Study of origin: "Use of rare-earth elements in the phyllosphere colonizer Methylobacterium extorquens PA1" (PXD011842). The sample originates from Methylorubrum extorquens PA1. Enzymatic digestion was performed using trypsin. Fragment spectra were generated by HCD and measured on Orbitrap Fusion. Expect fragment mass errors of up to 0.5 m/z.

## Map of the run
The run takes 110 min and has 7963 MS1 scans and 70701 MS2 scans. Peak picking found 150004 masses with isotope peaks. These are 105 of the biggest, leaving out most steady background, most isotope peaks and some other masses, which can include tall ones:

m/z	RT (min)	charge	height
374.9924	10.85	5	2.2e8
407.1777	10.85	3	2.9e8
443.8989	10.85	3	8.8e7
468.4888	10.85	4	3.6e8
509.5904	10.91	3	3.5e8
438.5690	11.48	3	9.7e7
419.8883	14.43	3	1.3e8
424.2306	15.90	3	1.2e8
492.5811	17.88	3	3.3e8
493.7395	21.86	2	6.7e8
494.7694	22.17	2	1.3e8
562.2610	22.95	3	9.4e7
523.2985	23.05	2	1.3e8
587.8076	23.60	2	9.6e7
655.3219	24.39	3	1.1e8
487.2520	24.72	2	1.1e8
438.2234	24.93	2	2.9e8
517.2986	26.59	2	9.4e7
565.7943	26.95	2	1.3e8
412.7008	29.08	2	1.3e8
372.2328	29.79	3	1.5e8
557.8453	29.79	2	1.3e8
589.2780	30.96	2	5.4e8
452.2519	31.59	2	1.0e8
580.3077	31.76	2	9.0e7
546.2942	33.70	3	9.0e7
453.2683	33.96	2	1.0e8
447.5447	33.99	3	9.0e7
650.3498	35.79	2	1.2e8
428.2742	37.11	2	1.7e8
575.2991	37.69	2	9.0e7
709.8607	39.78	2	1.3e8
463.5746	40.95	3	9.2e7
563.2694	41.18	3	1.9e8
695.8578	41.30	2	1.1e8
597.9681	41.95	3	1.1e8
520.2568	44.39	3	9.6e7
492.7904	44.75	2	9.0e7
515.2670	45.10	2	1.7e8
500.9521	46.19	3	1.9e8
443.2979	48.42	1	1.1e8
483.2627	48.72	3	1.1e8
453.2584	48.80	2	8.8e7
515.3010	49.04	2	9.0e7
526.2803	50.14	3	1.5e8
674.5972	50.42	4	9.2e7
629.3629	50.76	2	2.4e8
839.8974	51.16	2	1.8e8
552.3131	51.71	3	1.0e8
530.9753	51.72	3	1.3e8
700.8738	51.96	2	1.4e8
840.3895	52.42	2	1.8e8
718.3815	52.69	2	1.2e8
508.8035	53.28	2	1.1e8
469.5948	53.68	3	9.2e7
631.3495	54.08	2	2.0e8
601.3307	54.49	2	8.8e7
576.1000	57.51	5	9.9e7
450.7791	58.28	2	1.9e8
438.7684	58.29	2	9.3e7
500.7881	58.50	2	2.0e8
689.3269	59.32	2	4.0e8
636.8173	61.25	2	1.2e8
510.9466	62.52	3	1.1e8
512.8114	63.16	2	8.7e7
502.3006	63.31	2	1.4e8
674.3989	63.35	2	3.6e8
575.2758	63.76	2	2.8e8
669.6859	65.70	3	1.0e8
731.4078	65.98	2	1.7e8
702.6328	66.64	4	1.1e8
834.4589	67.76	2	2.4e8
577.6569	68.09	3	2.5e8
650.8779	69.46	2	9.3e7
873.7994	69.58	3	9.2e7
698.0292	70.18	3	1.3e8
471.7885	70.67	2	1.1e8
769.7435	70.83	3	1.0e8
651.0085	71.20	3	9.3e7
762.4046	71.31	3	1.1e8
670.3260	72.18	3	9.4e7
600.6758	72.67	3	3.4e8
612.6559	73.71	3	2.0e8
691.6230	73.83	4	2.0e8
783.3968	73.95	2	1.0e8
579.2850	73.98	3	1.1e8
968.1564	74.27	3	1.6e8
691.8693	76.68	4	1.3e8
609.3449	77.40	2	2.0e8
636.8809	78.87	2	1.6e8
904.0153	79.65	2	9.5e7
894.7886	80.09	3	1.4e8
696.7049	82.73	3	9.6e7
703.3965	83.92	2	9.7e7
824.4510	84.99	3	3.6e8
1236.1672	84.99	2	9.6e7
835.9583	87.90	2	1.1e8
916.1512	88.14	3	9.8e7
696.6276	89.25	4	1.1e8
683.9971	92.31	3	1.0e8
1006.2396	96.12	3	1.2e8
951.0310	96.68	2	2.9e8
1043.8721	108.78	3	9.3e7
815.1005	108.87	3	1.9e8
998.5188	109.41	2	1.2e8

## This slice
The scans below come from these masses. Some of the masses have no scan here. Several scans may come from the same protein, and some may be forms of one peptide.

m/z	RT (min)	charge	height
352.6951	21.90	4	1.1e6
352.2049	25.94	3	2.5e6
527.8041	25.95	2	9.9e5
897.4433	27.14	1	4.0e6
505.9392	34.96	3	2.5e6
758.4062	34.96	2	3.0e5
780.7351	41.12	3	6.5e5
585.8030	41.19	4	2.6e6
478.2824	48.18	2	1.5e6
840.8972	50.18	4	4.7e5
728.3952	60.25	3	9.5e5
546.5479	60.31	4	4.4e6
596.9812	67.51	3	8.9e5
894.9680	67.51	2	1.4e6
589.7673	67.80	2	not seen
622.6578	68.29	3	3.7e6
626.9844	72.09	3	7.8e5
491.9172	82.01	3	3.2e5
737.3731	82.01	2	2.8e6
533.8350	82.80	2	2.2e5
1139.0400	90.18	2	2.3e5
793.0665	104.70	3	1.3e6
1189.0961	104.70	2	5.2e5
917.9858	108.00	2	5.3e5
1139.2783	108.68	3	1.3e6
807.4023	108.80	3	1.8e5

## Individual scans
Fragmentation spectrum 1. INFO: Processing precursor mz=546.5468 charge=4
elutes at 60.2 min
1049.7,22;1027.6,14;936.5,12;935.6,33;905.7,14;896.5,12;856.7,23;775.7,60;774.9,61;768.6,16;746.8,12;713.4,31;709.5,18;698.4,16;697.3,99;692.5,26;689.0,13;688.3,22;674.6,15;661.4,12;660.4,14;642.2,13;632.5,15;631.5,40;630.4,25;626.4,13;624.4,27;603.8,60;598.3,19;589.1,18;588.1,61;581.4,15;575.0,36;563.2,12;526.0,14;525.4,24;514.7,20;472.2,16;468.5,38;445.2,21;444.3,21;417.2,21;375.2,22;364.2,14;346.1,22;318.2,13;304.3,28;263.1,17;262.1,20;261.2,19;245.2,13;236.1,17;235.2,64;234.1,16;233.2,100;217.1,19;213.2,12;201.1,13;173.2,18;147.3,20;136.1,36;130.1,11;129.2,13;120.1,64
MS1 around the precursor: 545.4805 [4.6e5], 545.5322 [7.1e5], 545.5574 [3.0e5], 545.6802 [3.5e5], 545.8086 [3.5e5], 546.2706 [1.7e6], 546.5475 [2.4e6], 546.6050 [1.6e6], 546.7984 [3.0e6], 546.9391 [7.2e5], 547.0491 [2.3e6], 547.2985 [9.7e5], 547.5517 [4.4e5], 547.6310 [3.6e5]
First choice: LFNPYGVMLVNPEKHPTVK
Confidence in the match: confident
Source protein: Molybdate or tungstate transport (modB, A0A2N9AQE1, Methylorubrum extorquens)
Assignments: 120.1 immonium F | 129.2 y1-H2O | 136.1 immonium Y | 147.3 y1 | 233.2 a2 | 261.2 b2 | 375.2 b3 | 444.3 y4 | 468.5 y8 2+ | 472.2 b4 | 525.4 y9 2+ | 575.0 y10 2+ | 581.4 y5 | 603.8 y16 3+ | 631.5 y11 2+ | 692.5 b6 or y6-NH3 | 697.3 y12 2+ | 709.5 y6 | 774.9 y14 2+ | 856.7 y15 2+ | 935.6 y8 | 936.5 y8 isotope | 1049.7 y9

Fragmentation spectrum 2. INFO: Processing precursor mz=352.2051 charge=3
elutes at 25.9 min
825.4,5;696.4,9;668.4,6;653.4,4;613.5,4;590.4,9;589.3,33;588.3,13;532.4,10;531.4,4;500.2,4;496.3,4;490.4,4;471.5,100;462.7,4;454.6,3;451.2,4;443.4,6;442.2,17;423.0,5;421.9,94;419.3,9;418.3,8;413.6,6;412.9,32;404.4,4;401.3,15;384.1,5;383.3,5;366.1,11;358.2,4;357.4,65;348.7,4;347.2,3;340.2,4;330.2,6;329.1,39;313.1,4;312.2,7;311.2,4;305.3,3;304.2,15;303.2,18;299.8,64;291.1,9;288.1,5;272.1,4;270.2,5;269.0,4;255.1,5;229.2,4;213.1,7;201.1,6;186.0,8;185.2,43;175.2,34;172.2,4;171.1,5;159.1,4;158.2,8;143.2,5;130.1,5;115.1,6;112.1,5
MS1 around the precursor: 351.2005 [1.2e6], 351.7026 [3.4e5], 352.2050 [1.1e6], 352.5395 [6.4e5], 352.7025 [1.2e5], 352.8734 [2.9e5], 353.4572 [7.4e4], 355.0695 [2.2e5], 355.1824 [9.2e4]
First choice: LVEDRIPGR
Confidence in the match: confident
Source protein: Adenosine 5'-phosphosulfate reductase (cysH, B7L0Y1, Methylorubrum extorquens)
Assignments: 175.2 y1 | 185.2 a2 | 213.1 b2 | 299.8 y5 2+ | 329.1 y3 | 357.4 y6 2+ | 421.9 y7 2+ | 442.2 y4 | 443.4 y4 isotope | 471.5 y8 2+ | 696.4 y6-NH3

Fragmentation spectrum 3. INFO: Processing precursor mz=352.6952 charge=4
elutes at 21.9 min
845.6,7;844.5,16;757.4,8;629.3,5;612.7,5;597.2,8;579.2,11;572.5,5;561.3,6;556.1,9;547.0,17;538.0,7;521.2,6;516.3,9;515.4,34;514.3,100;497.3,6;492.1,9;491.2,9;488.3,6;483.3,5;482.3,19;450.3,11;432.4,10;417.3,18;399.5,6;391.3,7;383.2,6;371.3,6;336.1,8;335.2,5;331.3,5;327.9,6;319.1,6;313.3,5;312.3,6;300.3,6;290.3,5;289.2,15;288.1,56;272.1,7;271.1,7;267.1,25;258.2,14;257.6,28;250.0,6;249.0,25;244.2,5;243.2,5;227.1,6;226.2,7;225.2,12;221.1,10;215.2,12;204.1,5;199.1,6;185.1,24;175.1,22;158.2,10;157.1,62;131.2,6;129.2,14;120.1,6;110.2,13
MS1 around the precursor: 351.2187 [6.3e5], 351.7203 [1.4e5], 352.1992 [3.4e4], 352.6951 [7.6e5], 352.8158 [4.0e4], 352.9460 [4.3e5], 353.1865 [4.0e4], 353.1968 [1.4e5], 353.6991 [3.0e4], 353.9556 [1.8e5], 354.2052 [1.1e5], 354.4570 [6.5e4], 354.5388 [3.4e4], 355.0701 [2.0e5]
First choice: IALEHSKDPEIR
Confidence in the match: confident
Source protein: DUF305 domain-containing protein (BK022_02260, A0A1S1P9T7, Methylorubrum extorquens)
Assignments: 110.2 immonium H | 157.1 a2 or y1-H2O | 175.1 y1 | 185.1 b2 | 257.6 y4 2+ | 271.1 y2-NH3 | 288.1 y2 | 417.3 y3 | 432.4 y11 3+ | 482.3 y8-H2O 2+ | 491.2 y8 2+ | 497.3 y4-NH3 | 514.3 y4 | 515.4 y4 isotope | 547.0 y9-H2O 2+ | 556.1 y9 2+ | 629.3 y5 | 757.4 y6 | 844.5 y7 | 845.6 y7 isotope

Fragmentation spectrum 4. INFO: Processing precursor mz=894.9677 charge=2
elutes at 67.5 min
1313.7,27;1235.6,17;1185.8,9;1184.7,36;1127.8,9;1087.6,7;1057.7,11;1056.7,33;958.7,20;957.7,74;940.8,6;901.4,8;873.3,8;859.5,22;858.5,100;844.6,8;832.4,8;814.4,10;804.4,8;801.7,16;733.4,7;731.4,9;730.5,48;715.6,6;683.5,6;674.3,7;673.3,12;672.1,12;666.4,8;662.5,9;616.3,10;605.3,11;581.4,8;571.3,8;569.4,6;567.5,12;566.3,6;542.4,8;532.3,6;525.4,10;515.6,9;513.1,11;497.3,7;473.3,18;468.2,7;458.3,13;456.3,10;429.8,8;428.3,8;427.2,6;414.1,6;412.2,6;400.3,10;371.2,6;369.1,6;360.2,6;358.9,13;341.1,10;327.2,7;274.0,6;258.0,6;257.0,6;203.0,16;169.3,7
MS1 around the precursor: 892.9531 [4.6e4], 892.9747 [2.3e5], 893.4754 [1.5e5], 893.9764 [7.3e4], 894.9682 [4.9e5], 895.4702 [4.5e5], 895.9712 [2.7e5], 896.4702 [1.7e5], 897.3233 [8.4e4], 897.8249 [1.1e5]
First choice: AMSSVEGAVVGAGTVLNAR
Confidence in the match: confident
Source protein: 2-dehydro-3-deoxy-phosphogluconate aldolase (Mchl_2283, B7KYC0, Methylorubrum extorquens)
Assignments: 203.0 b2 | 429.8 y9 2+ | 456.3 y4-NH3 | 458.3 b5-H2O | 473.3 y4 | 605.3 b6 | 662.5 b7 | 730.5 y7 | 731.4 y7 isotope | 733.4 b8 | 801.7 y8 | 804.4 a9 | 814.4 b9-H2O | 832.4 b9 | 858.5 y9 | 859.5 y9 isotope | 957.7 y10 | 958.7 y10 isotope | 1056.7 y11 | 1057.7 y11 isotope | 1127.8 y12 | 1184.7 y13 | 1185.8 y13 isotope | 1313.7 y14

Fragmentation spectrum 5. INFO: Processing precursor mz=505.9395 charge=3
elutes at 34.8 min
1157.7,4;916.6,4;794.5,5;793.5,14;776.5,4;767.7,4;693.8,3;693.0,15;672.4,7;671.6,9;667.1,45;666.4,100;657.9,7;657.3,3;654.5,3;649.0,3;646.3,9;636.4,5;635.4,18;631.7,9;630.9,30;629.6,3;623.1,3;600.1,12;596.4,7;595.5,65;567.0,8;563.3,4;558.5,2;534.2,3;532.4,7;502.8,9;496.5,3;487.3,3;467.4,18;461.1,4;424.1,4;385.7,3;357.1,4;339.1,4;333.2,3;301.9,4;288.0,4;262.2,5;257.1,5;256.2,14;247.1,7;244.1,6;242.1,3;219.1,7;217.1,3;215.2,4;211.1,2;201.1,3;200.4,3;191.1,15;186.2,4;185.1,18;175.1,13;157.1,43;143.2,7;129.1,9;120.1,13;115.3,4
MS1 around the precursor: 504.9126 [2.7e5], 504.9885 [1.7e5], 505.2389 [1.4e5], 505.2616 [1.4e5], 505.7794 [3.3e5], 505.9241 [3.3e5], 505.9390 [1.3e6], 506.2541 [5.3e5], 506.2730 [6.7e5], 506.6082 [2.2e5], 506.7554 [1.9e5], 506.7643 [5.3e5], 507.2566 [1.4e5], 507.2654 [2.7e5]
First choice: AIAAGQAPFVSRGDR
Confidence in the match: confident
Source protein: Molybdate or tungstate transport (modB, A0A2N9AQE1, Methylorubrum extorquens)
Assignments: 120.1 immonium F | 157.1 a2 or y1-H2O | 175.1 y1 | 185.1 b2 | 256.2 b3 | 467.4 y8 2+ | 502.8 y9 2+ | 567.0 y10 2+ | 595.5 y11 2+ | 630.9 y12 2+ | 666.4 y13 2+ | 671.6 b14 2+

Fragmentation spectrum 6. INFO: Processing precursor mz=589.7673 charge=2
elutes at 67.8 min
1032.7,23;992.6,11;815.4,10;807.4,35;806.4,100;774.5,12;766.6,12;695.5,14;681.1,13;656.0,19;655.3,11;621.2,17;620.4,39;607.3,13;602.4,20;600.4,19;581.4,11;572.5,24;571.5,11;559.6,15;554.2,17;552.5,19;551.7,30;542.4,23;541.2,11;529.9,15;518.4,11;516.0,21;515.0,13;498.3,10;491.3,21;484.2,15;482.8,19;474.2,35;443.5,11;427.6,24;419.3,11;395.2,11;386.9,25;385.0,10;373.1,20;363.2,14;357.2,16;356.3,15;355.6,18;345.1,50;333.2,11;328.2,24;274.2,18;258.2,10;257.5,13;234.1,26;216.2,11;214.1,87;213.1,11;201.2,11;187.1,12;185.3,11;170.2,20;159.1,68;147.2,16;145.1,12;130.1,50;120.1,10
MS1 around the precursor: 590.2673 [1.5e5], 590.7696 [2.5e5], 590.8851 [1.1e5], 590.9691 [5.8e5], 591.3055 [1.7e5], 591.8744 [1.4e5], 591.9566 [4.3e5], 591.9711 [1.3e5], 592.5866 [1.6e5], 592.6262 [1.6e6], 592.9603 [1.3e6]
First choice: WWWEQESK
Confidence in the match: confident
Source protein: Adenosine 5'-phosphosulfate reductase (cysH, B7L0Y1, Methylorubrum extorquens)
Assignments: 130.1 y1-NH3 | 147.2 y1 | 216.2 y2-H2O | 234.1 y2 | 345.1 a2 | 363.2 y3 | 373.1 b2 | 474.2 y4-NH3 | 491.3 y4 | 541.2 b3-H2O | 620.4 y5 | 621.2 y5 isotope | 806.4 y6 | 807.4 y6 isotope | 992.6 y7

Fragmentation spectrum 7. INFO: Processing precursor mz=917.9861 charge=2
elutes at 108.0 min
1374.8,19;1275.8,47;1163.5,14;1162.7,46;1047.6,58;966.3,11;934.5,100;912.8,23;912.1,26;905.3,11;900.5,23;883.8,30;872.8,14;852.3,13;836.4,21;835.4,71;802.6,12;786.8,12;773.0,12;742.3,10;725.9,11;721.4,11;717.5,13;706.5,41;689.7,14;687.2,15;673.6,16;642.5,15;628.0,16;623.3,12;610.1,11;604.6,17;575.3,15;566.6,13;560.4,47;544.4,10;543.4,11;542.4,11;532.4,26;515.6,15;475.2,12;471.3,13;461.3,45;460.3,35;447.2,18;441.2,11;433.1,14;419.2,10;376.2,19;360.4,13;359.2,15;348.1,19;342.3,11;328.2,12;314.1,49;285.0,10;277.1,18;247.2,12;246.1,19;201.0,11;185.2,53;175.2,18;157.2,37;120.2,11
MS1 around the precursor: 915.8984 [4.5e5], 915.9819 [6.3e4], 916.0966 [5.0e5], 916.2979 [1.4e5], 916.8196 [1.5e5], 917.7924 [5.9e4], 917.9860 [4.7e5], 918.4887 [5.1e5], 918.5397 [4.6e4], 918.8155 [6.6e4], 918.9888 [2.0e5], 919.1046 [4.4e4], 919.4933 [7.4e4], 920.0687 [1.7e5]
First choice: unidentified

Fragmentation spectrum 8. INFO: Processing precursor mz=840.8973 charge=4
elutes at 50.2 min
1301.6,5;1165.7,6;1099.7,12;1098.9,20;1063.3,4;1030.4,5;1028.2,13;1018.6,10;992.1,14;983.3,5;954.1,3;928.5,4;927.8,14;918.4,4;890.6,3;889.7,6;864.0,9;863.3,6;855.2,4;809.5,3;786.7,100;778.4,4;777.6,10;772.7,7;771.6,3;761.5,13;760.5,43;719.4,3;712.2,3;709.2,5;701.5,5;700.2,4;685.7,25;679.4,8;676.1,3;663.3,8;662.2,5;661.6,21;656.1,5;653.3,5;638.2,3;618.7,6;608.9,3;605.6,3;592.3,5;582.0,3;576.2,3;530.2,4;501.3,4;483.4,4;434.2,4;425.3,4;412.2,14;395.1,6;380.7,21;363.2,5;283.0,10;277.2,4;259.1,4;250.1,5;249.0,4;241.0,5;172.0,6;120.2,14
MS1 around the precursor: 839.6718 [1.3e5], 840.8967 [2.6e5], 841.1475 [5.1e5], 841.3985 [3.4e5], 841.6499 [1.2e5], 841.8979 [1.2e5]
First choice: EC(+57.02)GLHLHRPEGDVAPGQEAAAFEEPASAATSR
Confidence in the match: confident
Source protein: Adenosine 5'-phosphosulfate reductase (cysH, B7L0Y1, Methylorubrum extorquens)
Assignments: 120.2 immonium F | 363.2 y3 | 380.7 y8 2+ | 592.3 y6 | 663.3 y7 | 685.7 b19 3+ | 701.5 b12 2+ | 760.5 y8 | 761.5 y8 isotope | 777.6 b14-H2O 2+ | 786.7 b14 2+ | 889.7 y9 | 890.6 y9 isotope | 927.8 b17 2+ | 992.1 b18 2+ | 1018.6 y10 | 1098.9 b21 2+ | 1165.7 y11

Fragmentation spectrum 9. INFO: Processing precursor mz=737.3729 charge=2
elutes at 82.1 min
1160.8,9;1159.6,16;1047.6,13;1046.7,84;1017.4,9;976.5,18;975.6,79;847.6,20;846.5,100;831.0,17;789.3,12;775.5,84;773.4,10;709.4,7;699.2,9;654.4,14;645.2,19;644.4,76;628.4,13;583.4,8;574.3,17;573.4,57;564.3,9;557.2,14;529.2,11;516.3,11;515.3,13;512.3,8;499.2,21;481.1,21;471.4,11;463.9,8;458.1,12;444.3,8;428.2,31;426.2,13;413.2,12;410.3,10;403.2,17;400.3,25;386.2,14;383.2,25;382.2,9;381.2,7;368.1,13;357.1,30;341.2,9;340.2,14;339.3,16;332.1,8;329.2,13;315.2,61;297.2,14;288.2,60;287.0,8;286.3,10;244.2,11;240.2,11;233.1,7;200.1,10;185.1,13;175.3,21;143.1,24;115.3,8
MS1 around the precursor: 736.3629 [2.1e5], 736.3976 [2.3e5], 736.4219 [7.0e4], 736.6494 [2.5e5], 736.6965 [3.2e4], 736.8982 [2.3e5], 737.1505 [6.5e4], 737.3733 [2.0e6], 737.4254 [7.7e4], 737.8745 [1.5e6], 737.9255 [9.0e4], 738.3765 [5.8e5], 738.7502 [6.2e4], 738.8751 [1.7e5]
First choice: AAGDLAEAMAGLDLR
Confidence in the match: confident
Source protein: Adenosine 5'-phosphosulfate reductase (cysH, B7L0Y1, Methylorubrum extorquens)
Assignments: 143.1 b2 | 175.3 y1 | 200.1 b3 | 288.2 y2 | 297.2 b4-H2O | 315.2 b4 | 386.2 y3-NH3 | 400.3 a5 | 403.2 y3 | 410.3 b5-H2O | 428.2 b5 | 471.4 a6 | 499.2 b6 | 573.4 y5 | 574.3 y5 isotope | 628.4 b7 | 644.4 y6 | 699.2 b8 | 775.5 y7 | 846.5 y8 | 847.6 y8 isotope | 975.6 y9 | 976.5 y9 isotope | 1046.7 y10 | 1047.6 y10 isotope | 1159.6 y11 | 1160.8 y11 isotope

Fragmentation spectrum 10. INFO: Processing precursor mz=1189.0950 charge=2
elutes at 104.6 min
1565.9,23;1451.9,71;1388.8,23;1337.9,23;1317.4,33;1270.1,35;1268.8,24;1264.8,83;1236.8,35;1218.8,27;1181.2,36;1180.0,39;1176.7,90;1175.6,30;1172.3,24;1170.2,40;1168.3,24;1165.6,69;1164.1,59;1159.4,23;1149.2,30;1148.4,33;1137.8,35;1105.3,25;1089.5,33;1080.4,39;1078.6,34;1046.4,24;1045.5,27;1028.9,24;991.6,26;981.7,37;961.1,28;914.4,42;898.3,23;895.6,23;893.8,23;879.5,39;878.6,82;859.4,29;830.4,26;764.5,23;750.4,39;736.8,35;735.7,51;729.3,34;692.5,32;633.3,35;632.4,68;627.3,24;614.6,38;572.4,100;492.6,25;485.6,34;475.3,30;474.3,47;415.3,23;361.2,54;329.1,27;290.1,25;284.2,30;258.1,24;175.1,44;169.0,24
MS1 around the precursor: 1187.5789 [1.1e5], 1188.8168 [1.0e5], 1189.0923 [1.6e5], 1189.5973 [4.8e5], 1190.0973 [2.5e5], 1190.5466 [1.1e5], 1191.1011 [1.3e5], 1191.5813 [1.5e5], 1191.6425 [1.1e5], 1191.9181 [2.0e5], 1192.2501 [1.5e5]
First choice: DVGQGMGPALNTASSLGAYILADR
Confidence in the match: confident
Source protein: Molybdate or tungstate transport (modB, A0A2N9AQE1, Methylorubrum extorquens)
Assignments: 175.1 y1 | 290.1 y2 | 361.2 y3 | 474.3 y4 | 627.3 b7-H2O | 750.4 y6 | 878.6 y8 | 879.5 y8 isotope | 895.6 y18 2+ | 898.3 a10 | 961.1 y19 2+ | 991.6 y9 | 1078.6 y10 | 1165.6 y11 | 1180.0 precursor-H2O 2+ | 1218.8 y12-H2O | 1236.8 y12 | 1337.9 y13 | 1451.9 y14

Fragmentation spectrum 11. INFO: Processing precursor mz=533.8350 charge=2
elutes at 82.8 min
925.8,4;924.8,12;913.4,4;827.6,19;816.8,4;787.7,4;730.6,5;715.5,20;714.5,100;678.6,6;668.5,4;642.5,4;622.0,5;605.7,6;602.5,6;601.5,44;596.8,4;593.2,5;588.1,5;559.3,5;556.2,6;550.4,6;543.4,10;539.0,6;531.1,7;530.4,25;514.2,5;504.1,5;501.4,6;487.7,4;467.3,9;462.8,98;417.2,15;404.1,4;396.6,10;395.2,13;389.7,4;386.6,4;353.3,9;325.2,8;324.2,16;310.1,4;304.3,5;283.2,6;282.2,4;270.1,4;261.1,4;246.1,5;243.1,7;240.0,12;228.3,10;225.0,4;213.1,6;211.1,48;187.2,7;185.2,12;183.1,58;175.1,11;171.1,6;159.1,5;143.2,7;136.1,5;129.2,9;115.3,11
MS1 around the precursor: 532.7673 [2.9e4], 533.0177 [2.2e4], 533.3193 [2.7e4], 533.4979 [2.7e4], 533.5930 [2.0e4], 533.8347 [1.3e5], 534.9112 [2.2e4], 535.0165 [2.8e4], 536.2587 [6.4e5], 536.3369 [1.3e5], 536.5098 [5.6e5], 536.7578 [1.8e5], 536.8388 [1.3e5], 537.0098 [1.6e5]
First choice: AAPLLALLER
Confidence in the match: confident
Source protein: AsmA family protein (KEC54_01355, A0AAX3WFV3, Methylorubrum extorquens)
Assignments: 115.3 a2 | 143.2 b2 | 175.1 y1 | 240.0 b3 | 304.3 y2 | 353.3 b4 | 417.2 y3 | 462.8 y8 2+ | 530.4 y4 | 601.5 y5 | 602.5 y5 isotope | 714.5 y6 | 715.5 y6 isotope | 827.6 y7 | 924.8 y8 | 925.8 y8 isotope

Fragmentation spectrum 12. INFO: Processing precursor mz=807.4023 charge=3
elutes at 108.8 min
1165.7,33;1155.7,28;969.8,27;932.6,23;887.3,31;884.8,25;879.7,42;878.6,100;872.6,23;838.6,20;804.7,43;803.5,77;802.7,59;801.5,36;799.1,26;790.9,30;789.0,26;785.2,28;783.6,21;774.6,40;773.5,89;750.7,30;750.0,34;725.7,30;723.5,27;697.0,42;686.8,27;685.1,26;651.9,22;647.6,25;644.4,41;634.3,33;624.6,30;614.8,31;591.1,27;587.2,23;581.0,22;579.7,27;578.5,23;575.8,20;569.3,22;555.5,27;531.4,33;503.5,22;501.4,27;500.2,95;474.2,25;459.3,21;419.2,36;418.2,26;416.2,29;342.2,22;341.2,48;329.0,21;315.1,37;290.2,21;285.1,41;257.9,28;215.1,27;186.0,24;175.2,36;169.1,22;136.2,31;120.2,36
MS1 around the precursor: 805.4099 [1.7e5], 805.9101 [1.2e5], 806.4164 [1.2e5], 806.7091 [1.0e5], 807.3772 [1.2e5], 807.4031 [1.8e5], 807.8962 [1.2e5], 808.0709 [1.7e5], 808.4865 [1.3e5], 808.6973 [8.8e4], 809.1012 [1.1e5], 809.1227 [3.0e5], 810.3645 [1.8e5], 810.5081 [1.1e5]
Compared with scan 10, this peptide measures about 43.01 Da heavier. The peaks in common include that scan's y1, y2, y4, y8 and y11.
First choice: (+43.01)-DVGQGMGPALNTASSLGAYILADR
Confidence in the match: fairly confident
Source protein: Molybdate or tungstate transport (modB, A0A2N9AQE1, Methylorubrum extorquens)
Assignments: 136.2 immonium Y | 175.2 y1 | 290.2 y2 | 315.1 b3 | 474.2 y4 | 500.2 b5 | 501.4 b5 isotope | 569.3 y5-H2O | 587.2 y5 | 801.5 precursor-H2O 3+ | 878.6 y8 | 879.7 y8 isotope | 1165.7 y11

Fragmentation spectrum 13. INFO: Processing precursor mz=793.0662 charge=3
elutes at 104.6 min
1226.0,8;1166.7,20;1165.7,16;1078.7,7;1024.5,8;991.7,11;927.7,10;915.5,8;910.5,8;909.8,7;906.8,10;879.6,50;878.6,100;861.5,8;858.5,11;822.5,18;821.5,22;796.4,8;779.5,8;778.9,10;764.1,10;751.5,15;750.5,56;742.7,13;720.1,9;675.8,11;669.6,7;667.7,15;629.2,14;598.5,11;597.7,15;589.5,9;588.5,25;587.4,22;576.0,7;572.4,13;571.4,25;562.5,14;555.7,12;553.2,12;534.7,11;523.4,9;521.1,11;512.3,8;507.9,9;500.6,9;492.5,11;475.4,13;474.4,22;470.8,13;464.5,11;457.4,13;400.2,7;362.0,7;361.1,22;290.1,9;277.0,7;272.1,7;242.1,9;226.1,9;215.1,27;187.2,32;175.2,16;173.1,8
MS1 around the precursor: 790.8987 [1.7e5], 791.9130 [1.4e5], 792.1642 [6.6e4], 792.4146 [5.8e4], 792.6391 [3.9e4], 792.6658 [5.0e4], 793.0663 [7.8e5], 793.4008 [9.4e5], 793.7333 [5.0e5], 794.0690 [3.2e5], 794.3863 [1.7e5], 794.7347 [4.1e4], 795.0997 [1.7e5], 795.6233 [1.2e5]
Same neutral mass as scan 10, in a different charge state and at about the same time. Recurring here: scan 10's y1, y2, y3, y4, y8, y9, y10 and y11.
First choice: DVGQGMGPALNTASSLGAYILADR
Confidence in the match: confident
Source protein: Molybdate or tungstate transport (modB, A0A2N9AQE1, Methylorubrum extorquens)
Assignments: 175.2 y1 | 187.2 a2 | 215.1 b2 | 290.1 y2 | 361.1 y3 | 362.0 y3 isotope | 400.2 b4 | 457.4 b5 or y4-NH3 | 474.4 y4 | 562.5 b12-H2O 2+ | 571.4 b12 2+ or b6-NH3 | 587.4 y5 | 588.5 b6 | 589.5 b6 isotope | 669.6 y13 2+ | 750.5 y6 or b16 2+ | 778.9 b17 2+ | 796.4 b9-NH3 | 821.5 y7 | 861.5 y8-NH3 | 878.6 y8 | 879.6 y8 isotope | 991.7 y9 | 1078.7 y10 | 1165.7 y11

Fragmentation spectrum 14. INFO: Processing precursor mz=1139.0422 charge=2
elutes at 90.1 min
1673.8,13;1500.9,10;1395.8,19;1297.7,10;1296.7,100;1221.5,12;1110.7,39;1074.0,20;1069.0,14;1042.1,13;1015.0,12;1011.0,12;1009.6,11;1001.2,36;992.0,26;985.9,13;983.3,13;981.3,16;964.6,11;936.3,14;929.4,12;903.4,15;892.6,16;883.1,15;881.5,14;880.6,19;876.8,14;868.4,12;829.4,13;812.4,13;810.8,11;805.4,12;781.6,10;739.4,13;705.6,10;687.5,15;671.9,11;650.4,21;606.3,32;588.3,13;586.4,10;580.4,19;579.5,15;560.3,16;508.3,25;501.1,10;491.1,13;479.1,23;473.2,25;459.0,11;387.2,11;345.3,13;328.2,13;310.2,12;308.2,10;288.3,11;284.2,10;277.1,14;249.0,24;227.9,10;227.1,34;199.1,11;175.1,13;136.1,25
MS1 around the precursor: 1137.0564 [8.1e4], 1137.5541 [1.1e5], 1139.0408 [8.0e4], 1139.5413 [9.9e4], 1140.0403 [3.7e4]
First choice: LYPETYDVWTETEAAYGIR
Confidence in the match: confident
Source protein: Adenosine 5'-phosphosulfate reductase (cysH, B7L0Y1, Methylorubrum extorquens)
Assignments: 136.1 immonium Y | 175.1 y1 | 277.1 b2 | 288.3 y2 | 345.3 y3 | 508.3 y4 | 579.5 y5 | 586.4 b5-H2O | 650.4 y6 | 739.4 a6 | 880.6 y8 | 981.3 b8 | 1001.2 y17 2+ | 1009.6 y9 | 1110.7 y10 | 1296.7 y11 | 1297.7 y11 isotope | 1395.8 y12 | 1673.8 y14

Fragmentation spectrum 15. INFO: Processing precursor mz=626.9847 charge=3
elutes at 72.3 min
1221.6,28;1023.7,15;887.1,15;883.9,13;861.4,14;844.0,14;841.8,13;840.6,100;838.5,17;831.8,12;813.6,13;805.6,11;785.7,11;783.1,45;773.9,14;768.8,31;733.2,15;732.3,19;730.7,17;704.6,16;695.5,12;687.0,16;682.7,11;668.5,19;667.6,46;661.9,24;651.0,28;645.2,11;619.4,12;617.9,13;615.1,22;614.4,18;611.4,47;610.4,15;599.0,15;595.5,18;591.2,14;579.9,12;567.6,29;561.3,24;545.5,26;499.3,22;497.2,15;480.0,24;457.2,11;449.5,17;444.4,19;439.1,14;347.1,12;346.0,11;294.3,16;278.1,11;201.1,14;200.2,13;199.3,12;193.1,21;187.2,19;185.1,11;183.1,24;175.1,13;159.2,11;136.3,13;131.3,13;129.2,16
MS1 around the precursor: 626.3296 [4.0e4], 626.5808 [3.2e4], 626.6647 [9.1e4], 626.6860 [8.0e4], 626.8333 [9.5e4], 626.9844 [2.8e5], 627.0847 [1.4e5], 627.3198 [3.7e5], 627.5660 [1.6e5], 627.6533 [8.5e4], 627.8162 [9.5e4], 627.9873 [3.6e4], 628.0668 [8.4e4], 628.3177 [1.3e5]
First choice: AQDTEIAQMEAFLQRK
Confidence in the match: fairly confident
Source protein: DUF305 domain-containing protein (BK022_02260, A0A1S1P9T7, Methylorubrum extorquens)
Assignments: 129.2 y1-H2O | 183.1 b2-NH3 | 200.2 b2 | 611.4 y10 2+ | 732.3 y12 2+ | 783.1 y13 2+ | 840.6 y14 2+ | 1221.6 y10

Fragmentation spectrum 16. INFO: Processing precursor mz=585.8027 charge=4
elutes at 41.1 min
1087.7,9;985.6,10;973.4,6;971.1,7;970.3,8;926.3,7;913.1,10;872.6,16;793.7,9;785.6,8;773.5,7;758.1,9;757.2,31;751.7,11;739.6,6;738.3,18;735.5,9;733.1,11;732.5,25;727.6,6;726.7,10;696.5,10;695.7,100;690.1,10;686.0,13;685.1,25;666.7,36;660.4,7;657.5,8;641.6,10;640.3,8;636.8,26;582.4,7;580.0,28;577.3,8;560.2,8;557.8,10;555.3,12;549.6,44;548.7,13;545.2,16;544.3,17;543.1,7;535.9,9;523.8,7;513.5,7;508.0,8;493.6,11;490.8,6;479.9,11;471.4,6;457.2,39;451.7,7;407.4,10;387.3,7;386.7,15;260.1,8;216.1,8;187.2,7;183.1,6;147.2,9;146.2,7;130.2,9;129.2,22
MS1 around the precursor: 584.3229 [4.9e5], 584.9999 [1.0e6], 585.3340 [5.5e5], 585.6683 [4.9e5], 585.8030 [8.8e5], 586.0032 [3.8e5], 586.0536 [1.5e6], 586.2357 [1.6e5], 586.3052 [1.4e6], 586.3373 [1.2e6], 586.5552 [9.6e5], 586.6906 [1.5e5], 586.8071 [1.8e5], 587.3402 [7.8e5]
First choice: AGQSANRADTPLAEADEGRGLIK
Confidence in the match: confident
Source protein: Adenosine 5'-phosphosulfate reductase (cysH, B7L0Y1, Methylorubrum extorquens)
Assignments: 129.2 b2 or y1-H2O | 147.2 y1 | 187.2 y3 2+ | 260.1 y2 | 457.2 y13 3+ | 479.9 y9 2+ | 490.8 y14 3+ | 544.3 y10 2+ | 580.0 y11 2+ | 636.8 y12 2+ or y18-H2O 3+ | 666.7 y19 3+ | 685.1 y13 2+ | 695.7 y20 3+ | 735.5 y14 2+ | 738.3 b8-H2O or y21 3+ | 757.2 y22 3+ | 1087.7 y10

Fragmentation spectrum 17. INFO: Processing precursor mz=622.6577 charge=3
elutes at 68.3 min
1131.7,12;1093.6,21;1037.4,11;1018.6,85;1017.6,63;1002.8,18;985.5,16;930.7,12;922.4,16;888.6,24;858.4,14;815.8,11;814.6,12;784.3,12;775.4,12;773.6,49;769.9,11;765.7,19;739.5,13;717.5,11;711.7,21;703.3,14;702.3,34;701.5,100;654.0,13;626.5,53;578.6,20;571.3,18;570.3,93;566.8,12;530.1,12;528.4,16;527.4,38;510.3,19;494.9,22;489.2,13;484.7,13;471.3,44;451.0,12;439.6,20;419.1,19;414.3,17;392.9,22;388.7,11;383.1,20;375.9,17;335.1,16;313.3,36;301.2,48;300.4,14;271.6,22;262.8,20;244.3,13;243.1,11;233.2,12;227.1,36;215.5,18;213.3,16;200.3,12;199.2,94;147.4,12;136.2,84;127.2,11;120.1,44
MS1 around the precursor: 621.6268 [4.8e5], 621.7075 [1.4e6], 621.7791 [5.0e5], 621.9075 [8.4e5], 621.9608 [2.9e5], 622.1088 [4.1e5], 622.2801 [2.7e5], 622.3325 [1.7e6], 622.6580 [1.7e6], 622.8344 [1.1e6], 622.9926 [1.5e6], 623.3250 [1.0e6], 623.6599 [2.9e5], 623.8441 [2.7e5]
First choice: ARQDVMYNDFVLIGPK
Confidence in the match: confident
Source protein: a variant or close relative of Molybdate or tungstate transport (modB, A0A2N9AQE1, Methylorubrum extorquens)
Assignments: 120.1 immonium F | 136.2 immonium Y | 147.4 y1 | 244.3 y2 | 301.2 y3 | 414.3 y4 | 471.3 b4 | 510.3 y5-NH3 | 527.4 y5 | 528.4 y5 isotope | 570.3 b5 | 571.3 b5 isotope | 626.5 y6 | 701.5 b6 | 702.3 b6 isotope | 773.6 y7 | 888.6 y8 | 1002.8 y9 | 1093.6 b9

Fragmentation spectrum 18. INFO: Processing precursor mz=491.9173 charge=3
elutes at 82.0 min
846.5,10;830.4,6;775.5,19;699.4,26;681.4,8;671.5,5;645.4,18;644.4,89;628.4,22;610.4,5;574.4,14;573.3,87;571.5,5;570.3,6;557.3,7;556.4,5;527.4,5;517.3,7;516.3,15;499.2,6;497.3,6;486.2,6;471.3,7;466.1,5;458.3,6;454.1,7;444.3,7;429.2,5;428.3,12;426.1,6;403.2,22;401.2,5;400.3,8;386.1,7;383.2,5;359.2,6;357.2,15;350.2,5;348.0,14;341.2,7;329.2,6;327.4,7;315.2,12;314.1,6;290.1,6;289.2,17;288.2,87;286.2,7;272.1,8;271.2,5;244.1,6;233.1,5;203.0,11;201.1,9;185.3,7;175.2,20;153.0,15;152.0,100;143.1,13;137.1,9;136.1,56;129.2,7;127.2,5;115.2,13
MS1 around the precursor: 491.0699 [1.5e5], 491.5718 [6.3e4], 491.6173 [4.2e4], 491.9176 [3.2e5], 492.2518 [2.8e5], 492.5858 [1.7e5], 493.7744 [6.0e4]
Same neutral mass as scan 9, in a different charge state and at about the same time. The peaks in common include that scan's b8, y1, y2, y3, y5, y6, y7 and y8.
First choice: AAGDLAEAMAGLDLR
Confidence in the match: confident
Source protein: Adenosine 5'-phosphosulfate reductase (cysH, B7L0Y1, Methylorubrum extorquens)
Assignments: 115.2 a2 | 143.1 b2 | 175.2 y1 | 288.2 y2 | 315.2 b4 | 350.2 b8 2+ | 400.3 a5 | 403.2 y3 | 428.3 b5 | 499.2 b6 | 516.3 y4 | 556.4 y5-NH3 | 573.3 y5 | 574.4 y5 isotope | 628.4 b7 | 644.4 y6 | 645.4 y6 isotope | 681.4 b8-H2O | 699.4 b8 | 775.5 y7 | 830.4 b9 | 846.5 y8

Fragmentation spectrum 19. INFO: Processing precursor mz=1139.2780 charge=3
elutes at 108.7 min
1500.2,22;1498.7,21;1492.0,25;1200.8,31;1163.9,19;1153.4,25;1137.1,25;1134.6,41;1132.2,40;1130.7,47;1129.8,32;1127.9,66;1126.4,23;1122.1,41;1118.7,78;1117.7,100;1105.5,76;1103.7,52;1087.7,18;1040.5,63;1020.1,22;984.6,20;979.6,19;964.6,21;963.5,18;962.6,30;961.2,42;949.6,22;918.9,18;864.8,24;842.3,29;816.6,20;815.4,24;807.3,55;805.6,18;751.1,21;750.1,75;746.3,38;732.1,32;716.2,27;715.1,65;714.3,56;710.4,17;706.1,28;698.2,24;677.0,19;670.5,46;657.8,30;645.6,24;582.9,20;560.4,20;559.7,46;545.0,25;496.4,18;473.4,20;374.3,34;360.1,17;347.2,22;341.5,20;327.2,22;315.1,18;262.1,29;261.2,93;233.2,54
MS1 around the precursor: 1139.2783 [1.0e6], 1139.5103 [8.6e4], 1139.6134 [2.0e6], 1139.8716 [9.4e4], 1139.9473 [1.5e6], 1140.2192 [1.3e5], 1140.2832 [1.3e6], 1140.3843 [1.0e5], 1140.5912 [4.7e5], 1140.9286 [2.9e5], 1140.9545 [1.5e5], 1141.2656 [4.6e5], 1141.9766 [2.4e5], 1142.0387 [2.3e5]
First choice: FIVSPGLTAPLTEAALTSGVPYLPGVATSADIMR
Confidence in the match: fairly confident
Source protein: 2-dehydro-3-deoxy-phosphogluconate aldolase (Mchl_2283, B7KYC0, Methylorubrum extorquens)
Assignments: 233.2 a2 | 261.2 b2 | 360.1 b3 | 714.3 b7 | 815.4 b8 | 842.3 b17 2+ | 1117.7 y11 | 1118.7 y11 isotope

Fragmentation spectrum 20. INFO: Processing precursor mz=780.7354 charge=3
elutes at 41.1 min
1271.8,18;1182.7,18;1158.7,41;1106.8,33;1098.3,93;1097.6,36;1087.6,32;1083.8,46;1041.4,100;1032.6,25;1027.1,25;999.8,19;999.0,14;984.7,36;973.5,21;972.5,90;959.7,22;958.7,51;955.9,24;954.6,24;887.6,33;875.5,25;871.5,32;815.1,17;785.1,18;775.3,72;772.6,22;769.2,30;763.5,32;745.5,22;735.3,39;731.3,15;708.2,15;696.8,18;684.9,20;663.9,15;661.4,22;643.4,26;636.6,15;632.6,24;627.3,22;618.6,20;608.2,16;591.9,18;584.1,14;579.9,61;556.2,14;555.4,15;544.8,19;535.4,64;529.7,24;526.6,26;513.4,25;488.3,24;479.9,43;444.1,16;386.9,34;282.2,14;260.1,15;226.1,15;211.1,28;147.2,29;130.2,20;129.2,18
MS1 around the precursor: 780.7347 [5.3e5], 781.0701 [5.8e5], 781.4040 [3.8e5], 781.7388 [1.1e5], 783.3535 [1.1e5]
Same neutral mass as scan 16, at another charge and at about the same time. The peaks in common include that scan's y1, y2, y9 2+, y10, y11 2+, y13 2+ and y14 2+.
First choice: AGQSANRADTPLAEADEGRGLIK
Confidence in the match: confident
Source protein: Adenosine 5'-phosphosulfate reductase (cysH, B7L0Y1, Methylorubrum extorquens)
Assignments: 129.2 b2 or y1-H2O | 130.2 y1-NH3 | 147.2 y1 | 260.1 y2 | 386.9 y7 2+ or y11 3+ | 479.9 y9 2+ | 526.6 b11-H2O 2+ | 535.4 b11 2+ | 579.9 y11 2+ | 591.9 b12 2+ | 618.6 b13-H2O 2+ | 636.6 y12 2+ | 643.4 y6 | 684.9 y13 2+ | 735.3 y14 2+ | 772.6 y7 | 785.1 b16 2+ | 871.5 b9 | 887.6 y8 | 954.6 b10-H2O or y18-H2O 2+ | 955.9 b19 2+ | 958.7 y9 | 959.7 y9 isotope | 972.5 b10 | 973.5 b10 isotope | 984.7 b20 2+ | 999.0 y19 2+ | 1041.4 b21 2+ | 1087.6 y10 | 1097.6 b22 2+ | 1106.8 y21 2+ | 1158.7 y11 | 1182.7 b12 | 1271.8 y12

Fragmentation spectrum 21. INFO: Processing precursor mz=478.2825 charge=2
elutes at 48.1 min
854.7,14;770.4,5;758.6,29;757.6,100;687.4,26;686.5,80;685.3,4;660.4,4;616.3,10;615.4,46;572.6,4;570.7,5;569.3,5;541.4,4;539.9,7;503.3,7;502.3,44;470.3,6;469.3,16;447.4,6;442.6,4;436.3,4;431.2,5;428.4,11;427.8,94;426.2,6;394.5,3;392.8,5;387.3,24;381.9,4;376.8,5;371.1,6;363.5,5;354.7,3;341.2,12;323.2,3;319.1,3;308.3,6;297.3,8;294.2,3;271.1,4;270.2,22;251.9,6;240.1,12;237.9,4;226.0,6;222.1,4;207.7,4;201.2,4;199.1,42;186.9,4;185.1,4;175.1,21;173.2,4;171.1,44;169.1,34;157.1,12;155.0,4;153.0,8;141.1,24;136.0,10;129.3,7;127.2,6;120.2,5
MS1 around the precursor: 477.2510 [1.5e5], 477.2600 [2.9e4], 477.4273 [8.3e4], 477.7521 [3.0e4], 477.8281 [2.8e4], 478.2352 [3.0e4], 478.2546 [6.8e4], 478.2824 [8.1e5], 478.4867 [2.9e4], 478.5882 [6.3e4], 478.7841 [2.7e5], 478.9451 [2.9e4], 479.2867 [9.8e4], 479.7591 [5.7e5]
First choice: TPAALDVIR
Confidence in the match: confident
Source protein: 2-dehydro-3-deoxy-phosphogluconate aldolase (Mchl_2283, B7KYC0, Methylorubrum extorquens)
Assignments: 157.1 y1-H2O | 171.1 a2 | 175.1 y1 | 199.1 b2 | 270.2 b3 | 308.3 y5 2+ | 323.2 b4-H2O | 341.2 b4 | 387.3 y3 | 427.8 y8 2+ | 436.3 b5-H2O | 469.3 precursor-H2O 2+ | 502.3 y4 | 503.3 y4 isotope | 541.4 a6 | 569.3 b6 | 615.4 y5 | 616.3 y5 isotope | 686.5 y6 | 687.4 y6 isotope | 757.6 y7 | 758.6 y7 isotope | 854.7 y8

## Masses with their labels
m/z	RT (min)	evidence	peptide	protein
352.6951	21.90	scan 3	IALEHSKDPEIR	DUF305 domain-containing protein (A0A1S1P9T7)
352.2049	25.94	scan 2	LVEDRIPGR	cysH
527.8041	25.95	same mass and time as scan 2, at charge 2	LVEDRIPGR	cysH
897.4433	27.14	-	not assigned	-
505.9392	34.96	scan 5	AIAAGQAPFVSRGDR	modB
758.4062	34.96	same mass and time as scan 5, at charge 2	AIAAGQAPFVSRGDR	modB
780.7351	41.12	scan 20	AGQSANRADTPLAEADEGRGLIK	cysH
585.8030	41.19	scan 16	AGQSANRADTPLAEADEGRGLIK	cysH
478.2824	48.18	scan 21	TPAALDVIR	2-dehydro-3-deoxy-phosphogluconate aldolase (B7KYC0)
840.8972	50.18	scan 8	EC(+57.02)GLHLHRPEGDVAPGQEAAAFEEPASAATSR	cysH
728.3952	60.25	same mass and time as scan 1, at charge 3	LFNPYGVMLVNPEKHPTVK	modB
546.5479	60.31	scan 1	LFNPYGVMLVNPEKHPTVK	modB
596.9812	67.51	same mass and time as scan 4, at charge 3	AMSSVEGAVVGAGTVLNAR	2-dehydro-3-deoxy-phosphogluconate aldolase (B7KYC0)
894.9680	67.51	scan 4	AMSSVEGAVVGAGTVLNAR	2-dehydro-3-deoxy-phosphogluconate aldolase (B7KYC0)
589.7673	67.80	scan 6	WWWEQESK	cysH
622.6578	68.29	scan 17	ARQDVMYNDFVLIGPK	a variant or close relative of modB
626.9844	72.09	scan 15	AQDTEIAQMEAFLQRK	DUF305 domain-containing protein (A0A1S1P9T7)
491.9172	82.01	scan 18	AAGDLAEAMAGLDLR	cysH
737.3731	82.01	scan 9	AAGDLAEAMAGLDLR	cysH
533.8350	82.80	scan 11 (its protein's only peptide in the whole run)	AAPLLALLER	AsmA family protein (A0AAX3WFV3) (rests on one peptide)
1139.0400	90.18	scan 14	LYPETYDVWTETEAAYGIR	cysH
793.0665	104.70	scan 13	DVGQGMGPALNTASSLGAYILADR	modB
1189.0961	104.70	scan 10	DVGQGMGPALNTASSLGAYILADR	modB
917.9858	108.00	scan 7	not assigned	-
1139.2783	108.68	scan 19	FIVSPGLTAPLTEAALTSGVPYLPGVATSADIMR	2-dehydro-3-deoxy-phosphogluconate aldolase (B7KYC0)
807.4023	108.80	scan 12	(+43.01)-DVGQGMGPALNTASSLGAYILADR	modB

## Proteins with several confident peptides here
- Scans 1, 5, 10, 12, 13 and 17: 4 peptides of Molybdate or tungstate transport (modB, A0A2N9AQE1, Methylorubrum extorquens) or of its close relatives.
- Scans 2, 6, 8, 9, 14, 16, 18 and 20: 6 peptides of Adenosine 5'-phosphosulfate reductase (cysH, B7L0Y1, Methylorubrum extorquens). These scans cover residues 8-22, 27-35, 70-88, 146-168, 222-229 and 231-262 of its 269 residues.
- Scans 3 and 15: 2 peptides of DUF305 domain-containing protein (BK022_02260, A0A1S1P9T7, Methylorubrum extorquens). These scans cover residues 87-98 and 107-122 of its 128 residues.
- Scans 4, 19 and 21: 3 peptides of 2-dehydro-3-deoxy-phosphogluconate aldolase (Mchl_2283, B7KYC0, Methylorubrum extorquens). These scans cover residues 46-73 and 85-118 of its 206 residues.